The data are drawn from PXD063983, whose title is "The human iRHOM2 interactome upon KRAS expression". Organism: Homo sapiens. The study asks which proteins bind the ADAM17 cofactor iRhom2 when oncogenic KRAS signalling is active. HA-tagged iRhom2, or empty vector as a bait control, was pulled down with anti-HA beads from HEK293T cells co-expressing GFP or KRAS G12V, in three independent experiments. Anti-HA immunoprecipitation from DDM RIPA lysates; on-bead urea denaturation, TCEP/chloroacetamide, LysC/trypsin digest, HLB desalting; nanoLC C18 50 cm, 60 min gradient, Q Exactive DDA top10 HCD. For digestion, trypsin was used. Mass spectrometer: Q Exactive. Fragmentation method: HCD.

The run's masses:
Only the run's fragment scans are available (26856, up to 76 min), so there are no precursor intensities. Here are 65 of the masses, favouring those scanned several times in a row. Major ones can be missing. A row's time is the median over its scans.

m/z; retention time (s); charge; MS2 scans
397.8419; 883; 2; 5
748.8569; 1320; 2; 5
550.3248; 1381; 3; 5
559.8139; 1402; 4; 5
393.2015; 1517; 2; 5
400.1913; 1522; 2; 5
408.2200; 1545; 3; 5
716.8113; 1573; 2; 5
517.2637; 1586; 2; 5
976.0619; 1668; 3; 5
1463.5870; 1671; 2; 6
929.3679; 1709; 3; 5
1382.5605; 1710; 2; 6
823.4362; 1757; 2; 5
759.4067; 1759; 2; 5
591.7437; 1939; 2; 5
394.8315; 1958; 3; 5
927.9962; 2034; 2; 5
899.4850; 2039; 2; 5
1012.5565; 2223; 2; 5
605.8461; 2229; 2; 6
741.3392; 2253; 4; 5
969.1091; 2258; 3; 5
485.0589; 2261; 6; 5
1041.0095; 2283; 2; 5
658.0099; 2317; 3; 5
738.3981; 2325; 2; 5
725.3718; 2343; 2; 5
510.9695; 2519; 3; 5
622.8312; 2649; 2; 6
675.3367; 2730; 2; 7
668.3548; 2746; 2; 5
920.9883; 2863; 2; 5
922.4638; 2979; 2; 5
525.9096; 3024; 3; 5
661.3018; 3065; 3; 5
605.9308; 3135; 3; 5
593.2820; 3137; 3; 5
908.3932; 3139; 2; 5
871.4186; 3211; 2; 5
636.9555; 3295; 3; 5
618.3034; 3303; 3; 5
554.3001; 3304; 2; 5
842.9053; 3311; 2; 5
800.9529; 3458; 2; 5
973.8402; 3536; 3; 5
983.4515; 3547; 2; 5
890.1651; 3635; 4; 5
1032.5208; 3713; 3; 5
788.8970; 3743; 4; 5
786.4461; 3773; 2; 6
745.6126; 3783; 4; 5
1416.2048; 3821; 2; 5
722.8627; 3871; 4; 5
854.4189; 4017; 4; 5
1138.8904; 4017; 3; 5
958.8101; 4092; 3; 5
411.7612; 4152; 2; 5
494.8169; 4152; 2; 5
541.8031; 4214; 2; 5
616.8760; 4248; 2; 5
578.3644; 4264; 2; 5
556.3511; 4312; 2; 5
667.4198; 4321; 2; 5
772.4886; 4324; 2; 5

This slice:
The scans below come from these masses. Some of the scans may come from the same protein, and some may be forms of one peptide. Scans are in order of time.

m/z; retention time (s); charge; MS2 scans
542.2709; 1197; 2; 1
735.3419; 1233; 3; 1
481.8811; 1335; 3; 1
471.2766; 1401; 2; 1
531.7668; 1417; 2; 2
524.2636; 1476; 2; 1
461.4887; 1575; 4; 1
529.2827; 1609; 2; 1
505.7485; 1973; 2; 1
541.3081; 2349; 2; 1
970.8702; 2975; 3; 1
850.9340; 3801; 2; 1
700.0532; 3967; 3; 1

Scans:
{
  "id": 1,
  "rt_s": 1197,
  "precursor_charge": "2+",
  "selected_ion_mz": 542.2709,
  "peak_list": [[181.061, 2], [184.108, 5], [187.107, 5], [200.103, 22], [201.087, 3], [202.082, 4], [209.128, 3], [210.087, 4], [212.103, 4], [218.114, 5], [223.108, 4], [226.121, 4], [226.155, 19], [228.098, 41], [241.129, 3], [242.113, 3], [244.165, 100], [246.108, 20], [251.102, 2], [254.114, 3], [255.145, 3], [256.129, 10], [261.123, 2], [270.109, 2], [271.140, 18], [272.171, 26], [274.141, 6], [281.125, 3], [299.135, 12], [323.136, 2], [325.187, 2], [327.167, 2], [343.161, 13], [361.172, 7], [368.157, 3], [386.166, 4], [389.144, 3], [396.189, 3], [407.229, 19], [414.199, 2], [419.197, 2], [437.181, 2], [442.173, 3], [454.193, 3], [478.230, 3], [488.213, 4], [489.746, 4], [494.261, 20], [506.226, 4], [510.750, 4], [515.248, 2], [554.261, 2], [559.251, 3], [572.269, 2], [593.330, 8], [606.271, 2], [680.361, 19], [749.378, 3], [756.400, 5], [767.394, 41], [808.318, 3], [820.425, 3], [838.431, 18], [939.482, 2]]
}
Ions assigned:
187.107: internal SV
218.114: a3+
223.108: internal SY-CO
226.155: y2-H2O+
228.098: b3-H2O+
244.165: y2+
246.108: b3+
251.102: internal SY
256.129: internal SSV-H2O
261.123: internal YP
274.141: internal SSV
299.135: b4-H2O+
361.172: internal SSVS
386.166: b5-H2O+
407.229: y3+
489.746: y10-H2O++
494.261: y4+
572.269: b7-H2O+
593.330: y5+
680.361: y6+
749.378: y7-H2O+
767.394: y7+
820.425: y8-H2O+
838.431: y8+
939.482: y9+
Rank 1: SGTASSVSYPK
Reliability: secure, 99%
Protein: Frizzled-8 (FZD8, Q9H461)

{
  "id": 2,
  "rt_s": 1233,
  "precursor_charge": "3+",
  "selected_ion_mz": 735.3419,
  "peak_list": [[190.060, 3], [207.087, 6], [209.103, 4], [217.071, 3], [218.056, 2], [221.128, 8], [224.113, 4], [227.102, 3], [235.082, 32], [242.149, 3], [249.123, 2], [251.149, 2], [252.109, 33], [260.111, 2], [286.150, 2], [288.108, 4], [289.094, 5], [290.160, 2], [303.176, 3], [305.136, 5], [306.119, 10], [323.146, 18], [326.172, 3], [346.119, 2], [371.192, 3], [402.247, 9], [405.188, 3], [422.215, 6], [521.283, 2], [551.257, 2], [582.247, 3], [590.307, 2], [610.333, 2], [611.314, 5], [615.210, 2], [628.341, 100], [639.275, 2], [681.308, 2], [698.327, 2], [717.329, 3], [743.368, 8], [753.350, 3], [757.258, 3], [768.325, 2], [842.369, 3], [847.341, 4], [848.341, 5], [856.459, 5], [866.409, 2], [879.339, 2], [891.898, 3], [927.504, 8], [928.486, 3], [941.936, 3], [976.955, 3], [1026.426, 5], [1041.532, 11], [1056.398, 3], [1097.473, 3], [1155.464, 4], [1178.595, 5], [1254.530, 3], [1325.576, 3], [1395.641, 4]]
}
Ions assigned:
209.103: internal HA
224.113: a2+
227.102: internal PE
235.082: b2-NH3+
252.109: b2+
286.150: y2-NH3+
289.094: internal C(cam)Q
303.176: y2+
305.136: b3-H2O+
306.119: b3-NH3+
323.146: b3+
326.172: internal IDP
346.119: internal C(cam)QG
402.247: y3+
405.188: b7++
422.215: b4+
521.283: b5+
582.247: b10++
610.333: y5-H2O+
611.314: y5-NH3+
628.341: y5+
639.275: b11++
681.308: b6+
698.327: y12++
743.368: y6+
753.350: y13-H2O++
842.369: y14++
856.459: y7+
891.898: y15++
976.955: y17++
1026.426: b9+
1041.532: y9+
1178.595: y10+
1395.641: y12+
Rank 1: NHAVVC(cam)QGC(cam)HNAIDPEVQR
Reliability: secure, 99%
Protein: Testin (TES, Q9UGI8)

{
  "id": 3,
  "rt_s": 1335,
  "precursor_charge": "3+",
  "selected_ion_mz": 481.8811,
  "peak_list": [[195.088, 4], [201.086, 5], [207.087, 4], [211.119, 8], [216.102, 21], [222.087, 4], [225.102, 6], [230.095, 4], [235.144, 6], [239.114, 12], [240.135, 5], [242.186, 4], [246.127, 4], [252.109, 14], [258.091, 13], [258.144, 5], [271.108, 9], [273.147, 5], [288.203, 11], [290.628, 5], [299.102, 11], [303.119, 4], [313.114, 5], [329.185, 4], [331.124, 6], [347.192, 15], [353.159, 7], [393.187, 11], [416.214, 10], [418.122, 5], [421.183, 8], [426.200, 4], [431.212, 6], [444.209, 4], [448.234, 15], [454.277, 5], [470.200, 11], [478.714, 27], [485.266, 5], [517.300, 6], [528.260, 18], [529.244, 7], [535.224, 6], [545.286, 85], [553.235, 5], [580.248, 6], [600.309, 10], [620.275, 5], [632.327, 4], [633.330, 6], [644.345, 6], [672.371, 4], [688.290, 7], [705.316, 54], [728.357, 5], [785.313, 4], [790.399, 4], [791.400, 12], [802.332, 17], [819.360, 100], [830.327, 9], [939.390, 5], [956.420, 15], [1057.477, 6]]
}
Ions assigned:
201.086: internal EA
211.119: internal TH-CO
230.095: internal C(cam)P-CO
239.114: internal TH
252.109: internal HN
258.091: internal C(cam)P
273.147: y4++
288.203: y2+
353.159: y5++
418.122: internal C(cam)PC(cam)
431.212: y3-NH3+
448.234: y3+
470.200: b4-H2O+
478.714: y7++
528.260: y4-NH3+
545.286: y4+
620.275: y10-H2O++
688.290: y5-NH3+
705.316: y5+
802.332: y6-NH3+
819.360: y6+
939.390: y7-NH3+
956.420: y7+
1057.477: y8+
Rank 1: WEATHNC(cam)PC(cam)LR
Reliability: secure, 99%
Protein: Frizzled-8 (FZD8, Q9H461)
Probably mixed in: AVSADGLKAE [z=2] - b3+ 258.144, b4+ 329.185, y3+ 347.192, b5+ 444.209, y5+ 517.300, y6+ 632.327, y8+ 790.399

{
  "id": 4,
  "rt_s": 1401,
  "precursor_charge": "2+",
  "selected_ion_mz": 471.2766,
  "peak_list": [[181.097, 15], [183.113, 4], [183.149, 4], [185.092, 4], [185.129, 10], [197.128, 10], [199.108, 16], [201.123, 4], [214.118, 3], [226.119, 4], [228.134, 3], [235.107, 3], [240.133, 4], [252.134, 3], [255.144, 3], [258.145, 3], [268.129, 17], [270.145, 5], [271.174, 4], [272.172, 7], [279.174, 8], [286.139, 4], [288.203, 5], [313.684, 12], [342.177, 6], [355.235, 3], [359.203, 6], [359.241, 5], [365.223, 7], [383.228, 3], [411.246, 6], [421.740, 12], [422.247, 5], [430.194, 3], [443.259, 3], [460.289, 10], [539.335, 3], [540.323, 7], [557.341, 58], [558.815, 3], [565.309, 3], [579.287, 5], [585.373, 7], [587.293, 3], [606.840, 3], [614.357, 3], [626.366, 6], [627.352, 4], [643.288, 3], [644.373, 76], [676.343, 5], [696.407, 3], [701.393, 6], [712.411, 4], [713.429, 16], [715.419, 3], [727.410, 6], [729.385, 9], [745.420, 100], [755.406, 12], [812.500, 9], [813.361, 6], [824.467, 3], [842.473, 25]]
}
Ions assigned:
181.097: internal PT-H2O
185.092: internal SP
185.129: internal AI
197.128: b2+
199.108: internal PT
252.134: internal PTA-H2O
268.129: internal PTS-H2O
270.145: internal PTA
271.174: y2-NH3+
279.174: y5++
286.139: internal PTS
288.203: y2+
313.684: y6-H2O++
359.241: y3+
383.228: internal PTAI
421.740: y8++
443.259: y4-NH3+
460.289: y4+
539.335: y5-H2O+
557.341: y5+
626.366: y6-H2O+
627.352: y6-NH3+
644.373: y6+
727.410: y7-H2O+
745.420: y7+
824.467: y8-H2O+
842.473: y8+
Rank 1: VPTSPTAIR
Reliability: secure, 99%
Protein: Cullin-associated NEDD8-dissociated protein 2 (CAND2, O75155)

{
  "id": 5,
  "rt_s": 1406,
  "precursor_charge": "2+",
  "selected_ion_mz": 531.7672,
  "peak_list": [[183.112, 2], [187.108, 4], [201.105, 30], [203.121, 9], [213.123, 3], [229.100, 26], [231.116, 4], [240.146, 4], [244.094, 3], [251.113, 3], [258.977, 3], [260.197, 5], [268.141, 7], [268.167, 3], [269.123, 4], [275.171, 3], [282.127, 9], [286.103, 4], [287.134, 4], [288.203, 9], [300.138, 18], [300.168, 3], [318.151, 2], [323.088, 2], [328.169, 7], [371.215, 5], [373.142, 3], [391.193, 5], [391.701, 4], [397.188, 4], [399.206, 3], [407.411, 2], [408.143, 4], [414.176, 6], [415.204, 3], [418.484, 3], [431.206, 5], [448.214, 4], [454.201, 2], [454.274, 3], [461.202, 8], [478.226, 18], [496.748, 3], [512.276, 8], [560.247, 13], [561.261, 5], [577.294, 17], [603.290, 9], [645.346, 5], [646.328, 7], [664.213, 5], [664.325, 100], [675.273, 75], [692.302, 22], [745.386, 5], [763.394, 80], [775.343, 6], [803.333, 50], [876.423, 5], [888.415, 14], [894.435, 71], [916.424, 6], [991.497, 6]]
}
Ions assigned:
187.108: internal VS
201.105: internal PM-CO
203.121: internal MV-CO
229.100: internal PM
231.116: internal MV
282.127: b3-H2O+
287.134: y2-NH3+
300.138: b3+
328.169: internal PMV
391.193: y3+
399.206: b4+
415.204: internal PMVS
461.202: y4-NH3+
478.226: y4+
577.294: y5+
664.325: y6+
745.386: y7-H2O+
763.394: y7+
876.423: y8-H2O+
888.415: b9+
894.435: y8+
991.497: y9+
Rank 1: APMVSVSSER
Reliability: secure, 99%
Protein: Frizzled-8 (FZD8, Q9H461)

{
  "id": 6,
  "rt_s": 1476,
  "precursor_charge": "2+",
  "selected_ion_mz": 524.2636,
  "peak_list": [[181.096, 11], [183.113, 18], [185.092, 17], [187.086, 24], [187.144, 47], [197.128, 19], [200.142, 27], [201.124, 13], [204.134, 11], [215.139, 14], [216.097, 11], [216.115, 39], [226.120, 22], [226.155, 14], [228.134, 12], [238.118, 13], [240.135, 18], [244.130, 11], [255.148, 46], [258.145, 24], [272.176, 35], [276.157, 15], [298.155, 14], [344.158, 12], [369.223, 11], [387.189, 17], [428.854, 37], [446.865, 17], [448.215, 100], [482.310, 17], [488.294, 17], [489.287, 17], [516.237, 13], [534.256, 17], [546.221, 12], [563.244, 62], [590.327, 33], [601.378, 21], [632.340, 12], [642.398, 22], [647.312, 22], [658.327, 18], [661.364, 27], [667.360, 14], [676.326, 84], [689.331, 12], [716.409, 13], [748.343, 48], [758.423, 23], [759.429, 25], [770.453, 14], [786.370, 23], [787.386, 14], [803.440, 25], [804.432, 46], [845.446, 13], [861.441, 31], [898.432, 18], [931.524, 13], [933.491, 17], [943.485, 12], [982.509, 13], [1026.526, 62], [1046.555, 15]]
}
Ions assigned:
258.145: y2-H2O+
272.176: a2+
276.157: y2+
387.189: y3-H2O+
516.237: y4-NH3+
647.312: y5+
748.343: y6+
861.441: y7+
Rank 1: WLTNQEEK
Reliability: probable, 90%
Protein: Nesprin-2 (SYNE2, Q8WXH0)

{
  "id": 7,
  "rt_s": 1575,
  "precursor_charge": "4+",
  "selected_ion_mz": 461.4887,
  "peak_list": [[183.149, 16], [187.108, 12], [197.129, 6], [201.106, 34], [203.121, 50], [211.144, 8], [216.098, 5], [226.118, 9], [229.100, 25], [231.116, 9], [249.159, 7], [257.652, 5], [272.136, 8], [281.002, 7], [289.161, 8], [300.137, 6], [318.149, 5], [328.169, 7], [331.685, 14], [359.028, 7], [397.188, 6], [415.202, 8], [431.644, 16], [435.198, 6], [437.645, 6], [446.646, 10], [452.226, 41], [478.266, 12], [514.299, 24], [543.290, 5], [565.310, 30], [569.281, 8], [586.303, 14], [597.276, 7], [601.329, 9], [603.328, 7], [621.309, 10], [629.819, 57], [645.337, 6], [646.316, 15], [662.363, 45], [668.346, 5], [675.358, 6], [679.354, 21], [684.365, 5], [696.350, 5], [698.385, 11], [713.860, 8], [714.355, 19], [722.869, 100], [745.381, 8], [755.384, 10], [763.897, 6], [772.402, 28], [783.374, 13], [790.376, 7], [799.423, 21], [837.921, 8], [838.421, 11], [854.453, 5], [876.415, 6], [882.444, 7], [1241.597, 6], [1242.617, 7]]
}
Ions assigned:
183.149: internal PL-CO
187.108: internal VS
201.106: internal PM-CO
203.121: internal MV-CO
211.144: internal PL
229.100: internal PM
231.116: internal MV
272.136: y2-NH3+
289.161: y2+
300.137: b3+
318.149: internal MVS
328.169: internal PMV
331.685: y5++
415.202: internal PMVS
435.198: y3-NH3+
452.226: y3+
478.266: y7++
565.310: y4+
586.303: y9++
621.309: y10-NH3++
629.819: y10++
645.337: y5-NH3+
662.363: y5+
679.354: y11++
713.860: y12-H2O++
714.355: y12-NH3++
722.869: y12++
763.897: y13-NH3++
772.402: y13++
799.423: y6+
837.921: y14++
838.421: y14++ 13C
1241.597: y10-NH3+
Rank 1: APMVSVSSERHPLYNR
Reliability: secure, 99%
Protein: Frizzled-8 (FZD8, Q9H461)
Probably mixed in: VNNKDLPSPIER [z=3] - y4+ 514.299, y5+ 601.329, b6+ 684.365, y6+ 698.385

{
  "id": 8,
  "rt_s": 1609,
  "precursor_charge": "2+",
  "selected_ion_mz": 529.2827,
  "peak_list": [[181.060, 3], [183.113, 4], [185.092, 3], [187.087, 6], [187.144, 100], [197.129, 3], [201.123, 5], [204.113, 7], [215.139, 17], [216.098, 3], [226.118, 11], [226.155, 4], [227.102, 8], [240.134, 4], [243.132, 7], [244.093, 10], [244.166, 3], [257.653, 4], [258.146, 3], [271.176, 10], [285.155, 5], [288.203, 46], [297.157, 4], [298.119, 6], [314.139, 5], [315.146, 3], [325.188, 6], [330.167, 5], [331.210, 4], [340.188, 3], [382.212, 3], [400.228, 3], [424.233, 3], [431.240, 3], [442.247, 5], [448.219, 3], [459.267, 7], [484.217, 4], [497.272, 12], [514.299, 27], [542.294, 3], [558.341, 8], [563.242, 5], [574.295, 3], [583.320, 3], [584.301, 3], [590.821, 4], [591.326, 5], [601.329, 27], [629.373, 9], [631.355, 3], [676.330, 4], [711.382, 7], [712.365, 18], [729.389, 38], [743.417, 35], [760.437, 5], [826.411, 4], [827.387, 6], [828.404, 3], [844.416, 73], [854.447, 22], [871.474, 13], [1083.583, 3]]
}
Ions assigned:
298.119: b2-NH3+
315.146: b2+
331.210: y3+
442.247: y4-NH3+
459.267: y4+
558.341: y5+
629.373: y6+
743.417: y7+
854.447: y8-NH3+
871.474: y8+
Rank 1: WQNAVQGVR
Reliability: secure, 99%
Protein: Nesprin-2 (SYNE2, Q8WXH0)

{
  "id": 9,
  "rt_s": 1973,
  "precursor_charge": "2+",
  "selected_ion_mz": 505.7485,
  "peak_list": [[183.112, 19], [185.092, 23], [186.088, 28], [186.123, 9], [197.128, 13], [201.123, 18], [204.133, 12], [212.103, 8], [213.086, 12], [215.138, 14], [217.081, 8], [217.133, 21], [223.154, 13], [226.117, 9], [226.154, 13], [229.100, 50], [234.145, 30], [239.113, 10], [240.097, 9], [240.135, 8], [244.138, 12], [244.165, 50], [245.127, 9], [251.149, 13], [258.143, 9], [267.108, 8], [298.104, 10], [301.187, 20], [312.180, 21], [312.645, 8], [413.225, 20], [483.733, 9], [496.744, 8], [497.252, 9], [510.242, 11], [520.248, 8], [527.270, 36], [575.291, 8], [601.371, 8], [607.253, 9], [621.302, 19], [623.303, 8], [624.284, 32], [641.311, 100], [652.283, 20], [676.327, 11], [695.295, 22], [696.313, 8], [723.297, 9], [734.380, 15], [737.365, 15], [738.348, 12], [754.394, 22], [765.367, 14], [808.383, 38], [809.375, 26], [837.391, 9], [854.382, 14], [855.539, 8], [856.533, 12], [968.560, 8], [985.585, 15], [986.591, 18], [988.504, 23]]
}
Ions assigned:
229.100: a2+
312.180: y2+
312.645: y5-NH3++
413.225: y3+
496.744: p-H2O++
510.242: y4-NH3+
527.270: y4+
623.303: y5-H2O+
624.284: y5-NH3+
641.311: y5+
737.365: y6-NH3+
754.394: y6+
Rank 1: C(pyrocam)IINNTHR
Reliability: favoured, 75%
Protein: Ubiquitin carboxyl-terminal hydrolase 9X (USP9X, Q93008) (or a close relative), if the peptide is right

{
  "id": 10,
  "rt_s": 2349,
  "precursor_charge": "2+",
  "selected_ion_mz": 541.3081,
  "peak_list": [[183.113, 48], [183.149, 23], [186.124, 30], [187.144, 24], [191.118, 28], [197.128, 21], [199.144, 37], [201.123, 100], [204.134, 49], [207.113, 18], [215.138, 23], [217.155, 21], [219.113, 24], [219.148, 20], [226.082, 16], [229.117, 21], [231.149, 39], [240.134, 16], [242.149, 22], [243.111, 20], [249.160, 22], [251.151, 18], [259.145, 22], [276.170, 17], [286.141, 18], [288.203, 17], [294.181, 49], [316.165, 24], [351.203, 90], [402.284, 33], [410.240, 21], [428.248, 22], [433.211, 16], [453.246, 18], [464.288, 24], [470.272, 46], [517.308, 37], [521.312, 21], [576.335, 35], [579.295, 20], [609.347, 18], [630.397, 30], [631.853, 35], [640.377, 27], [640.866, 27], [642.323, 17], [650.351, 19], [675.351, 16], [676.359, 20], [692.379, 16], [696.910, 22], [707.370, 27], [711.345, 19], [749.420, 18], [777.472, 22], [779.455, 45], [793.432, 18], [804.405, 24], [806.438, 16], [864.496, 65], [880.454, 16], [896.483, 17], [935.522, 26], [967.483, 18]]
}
Ions assigned:
276.170: y2-H2O+
294.181: y2+
316.165: b2-NH3+
464.288: y4+
650.351: y6+
675.351: b6+
749.420: y7+
896.483: y8+
Rank 1: K(cam)FVADGIFK
Reliability: outside chance, 35%
Protein: Small ribosomal subunit protein uS3 (RPS3, P23396), if the peptide is right

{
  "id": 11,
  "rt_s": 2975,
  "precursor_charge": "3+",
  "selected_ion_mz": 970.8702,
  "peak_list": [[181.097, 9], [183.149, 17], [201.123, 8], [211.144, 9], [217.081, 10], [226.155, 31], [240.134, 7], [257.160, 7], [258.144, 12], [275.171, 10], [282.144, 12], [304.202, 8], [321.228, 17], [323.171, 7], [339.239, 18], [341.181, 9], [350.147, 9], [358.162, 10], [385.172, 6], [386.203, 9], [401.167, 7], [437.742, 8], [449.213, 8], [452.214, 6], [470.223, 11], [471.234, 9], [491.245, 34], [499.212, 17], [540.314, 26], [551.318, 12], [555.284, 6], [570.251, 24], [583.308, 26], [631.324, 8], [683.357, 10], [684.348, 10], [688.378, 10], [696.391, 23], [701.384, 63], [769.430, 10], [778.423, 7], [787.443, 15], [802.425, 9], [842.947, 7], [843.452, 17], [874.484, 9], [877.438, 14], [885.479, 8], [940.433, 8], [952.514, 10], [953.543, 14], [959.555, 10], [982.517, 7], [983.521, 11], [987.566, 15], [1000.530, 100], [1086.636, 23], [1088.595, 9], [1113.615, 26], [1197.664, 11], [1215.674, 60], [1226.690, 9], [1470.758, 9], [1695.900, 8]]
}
Ions assigned:
183.149: internal PL-CO
201.123: internal SI
211.144: internal PL
217.081: internal SE
226.155: b2+
257.160: y2-H2O+
258.144: y2-NH3+
275.171: y2+
321.228: b3-H2O+
339.239: b3+
341.181: internal PKD
350.147: internal PDH
358.162: internal DEI
386.203: y3-H2O+
437.742: b8++
449.213: internal PDHV
470.223: internal EPKD
491.245: y4+
551.318: b5+
583.308: internal PKDEI
684.348: y6-NH3+
688.378: b6+
696.391: internal PKDEIL
701.384: y6+
769.430: b7-H2O+
778.423: b14++
787.443: b7+
802.425: y7+
842.947: b15++
874.484: b8+
982.517: y9-H2O+
987.566: b9+
1000.530: y9+
1086.636: b10+
1113.615: y10+
1197.664: b11-H2O+
1215.674: b11+
1226.690: y11+
1470.758: y13+
1695.900: y15+
Rank 1: KPLPDHVSIVEPKDEILPTTPISEQK
Reliability: secure, 99%
Protein: Small ribosomal subunit protein uS3 (RPS3, P23396)

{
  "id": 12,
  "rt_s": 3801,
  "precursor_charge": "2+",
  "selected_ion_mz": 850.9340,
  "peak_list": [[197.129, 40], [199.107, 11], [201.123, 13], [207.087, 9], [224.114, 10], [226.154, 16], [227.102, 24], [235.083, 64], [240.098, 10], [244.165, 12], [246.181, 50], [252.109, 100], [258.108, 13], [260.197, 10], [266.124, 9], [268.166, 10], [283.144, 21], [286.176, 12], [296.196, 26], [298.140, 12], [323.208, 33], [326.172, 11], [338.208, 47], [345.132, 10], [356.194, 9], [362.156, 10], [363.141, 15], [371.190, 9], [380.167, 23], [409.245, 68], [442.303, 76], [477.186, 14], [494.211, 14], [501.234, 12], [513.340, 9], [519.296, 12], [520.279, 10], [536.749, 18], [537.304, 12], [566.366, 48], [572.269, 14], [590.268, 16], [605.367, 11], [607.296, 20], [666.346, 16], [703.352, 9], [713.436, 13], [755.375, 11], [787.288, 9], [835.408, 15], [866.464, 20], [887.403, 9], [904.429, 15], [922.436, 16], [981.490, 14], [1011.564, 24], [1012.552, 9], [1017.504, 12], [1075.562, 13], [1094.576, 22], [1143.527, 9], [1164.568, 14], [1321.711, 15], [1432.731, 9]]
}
Ions assigned:
201.123: internal SL
224.114: a2+
235.083: b2-NH3+
240.098: internal EQ-H2O
246.181: y2+
252.109: b2+
258.108: internal EQ
266.124: internal HQ
356.194: internal QNL
362.156: b3-H2O+
363.141: b3-NH3+
371.190: internal LEQ
380.167: b3+
409.245: y3+
477.186: b4-NH3+
494.211: b4+
519.296: y4-H2O+
520.279: y4-NH3+
537.304: y4+
590.268: b5-NH3+
607.296: b5+
666.346: y5+
703.352: b6-NH3+
835.408: b7+
866.464: y7+
904.429: b8-H2O+
922.436: b8+
981.490: y8+
1017.504: b9-H2O+
1094.576: y9+
1164.568: b10+
1321.711: y11+
1432.731: y12-NH3+
Rank 1: NHQNLLDSLEQYVK
Reliability: secure, 99%
Protein: Ubiquitin carboxyl-terminal hydrolase 9X (USP9X, Q93008)

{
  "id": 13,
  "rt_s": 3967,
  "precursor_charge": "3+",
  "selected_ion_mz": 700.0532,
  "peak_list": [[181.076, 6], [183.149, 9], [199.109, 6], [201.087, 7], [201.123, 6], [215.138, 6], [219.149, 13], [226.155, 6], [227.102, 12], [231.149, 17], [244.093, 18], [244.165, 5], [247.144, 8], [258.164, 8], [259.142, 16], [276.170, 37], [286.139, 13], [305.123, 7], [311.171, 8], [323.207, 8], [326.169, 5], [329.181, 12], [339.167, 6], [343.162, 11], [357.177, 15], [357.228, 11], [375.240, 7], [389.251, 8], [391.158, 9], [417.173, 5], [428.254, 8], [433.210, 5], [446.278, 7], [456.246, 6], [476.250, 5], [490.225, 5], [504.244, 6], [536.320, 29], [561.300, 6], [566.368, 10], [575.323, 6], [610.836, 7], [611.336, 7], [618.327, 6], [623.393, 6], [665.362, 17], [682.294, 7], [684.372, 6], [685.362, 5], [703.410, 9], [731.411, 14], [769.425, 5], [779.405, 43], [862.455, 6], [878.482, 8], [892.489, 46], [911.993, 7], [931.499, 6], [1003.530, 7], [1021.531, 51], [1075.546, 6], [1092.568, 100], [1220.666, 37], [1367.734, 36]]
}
Ions assigned:
201.087: internal AE
215.138: internal LT
219.149: internal FV-CO
244.093: internal NE
247.144: internal FV
259.142: b2-NH3+
276.170: b2+
286.139: internal VAD
311.171: internal KAE-H2O
329.181: internal KAE
339.167: internal ELN-H2O
343.162: internal VADG
357.177: internal ELN
357.228: b3-H2O+
375.240: b3+
389.251: y3+
433.210: internal FVAD
446.278: b4+
476.250: internal FKAE
504.244: internal LNEF
536.320: y4+
561.300: b5+
610.836: y10++
611.336: y10++ 13C
618.327: b6+
665.362: y5+
684.372: y11++
703.410: a7+
731.411: b7+
769.425: y13++
779.405: y6+
862.455: y15++
878.482: b8+
892.489: y7+
911.993: b16++
1003.530: y8-H2O+
1021.531: y8+
1075.546: y9-NH3+
1092.568: y9+
1220.666: y10+
1367.734: y11+
Rank 1: KFVADGIFKAELNEFLTR
Reliability: secure, 99%
Protein: Small ribosomal subunit protein uS3 (RPS3, P23396)

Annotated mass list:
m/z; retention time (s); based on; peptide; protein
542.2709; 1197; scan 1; SGTASSVSYPK; FZD8
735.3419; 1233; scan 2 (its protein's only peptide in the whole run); NHAVVC(cam)QGC(cam)HNAIDPEVQR; TES (rests on one peptide)
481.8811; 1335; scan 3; WEATHNC(cam)PC(cam)LR; FZD8
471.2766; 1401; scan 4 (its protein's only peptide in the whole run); VPTSPTAIR; CAND2 (rests on one peptide)
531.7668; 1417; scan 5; APMVSVSSER; FZD8
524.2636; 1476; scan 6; WLTNQEEK; SYNE2
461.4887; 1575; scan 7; APMVSVSSERHPLYNR; FZD8
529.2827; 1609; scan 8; WQNAVQGVR; SYNE2
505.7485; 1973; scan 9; C(pyrocam)IINNTHR (uncertain); USP9X (or a close relative), if the peptide is right
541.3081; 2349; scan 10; K(cam)FVADGIFK (only a guess); RPS3, if the peptide is right
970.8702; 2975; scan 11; KPLPDHVSIVEPKDEILPTTPISEQK; RPS3
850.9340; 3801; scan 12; NHQNLLDSLEQYVK; USP9X
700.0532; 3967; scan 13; KFVADGIFKAELNEFLTR; RPS3

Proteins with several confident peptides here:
- Scans 1, 3, 5 and 7: 4 peptides of Frizzled-8 (FZD8, Q9H461). These scans cover residues 236-251, 561-571 and 677-687 of its 694 residues.
- Scans 6 and 8: 2 peptides of Nesprin-2 (SYNE2, Q8WXH0). These scans cover residues 1958-1965 and 5681-5689 of its 6885 residues.
- Scans 11 and 13: 2 peptides of Small ribosomal subunit protein uS3 (RPS3, P23396). These scans cover residues 10-27 and 202-227 of its 243 residues. Scan 10 may belong here too.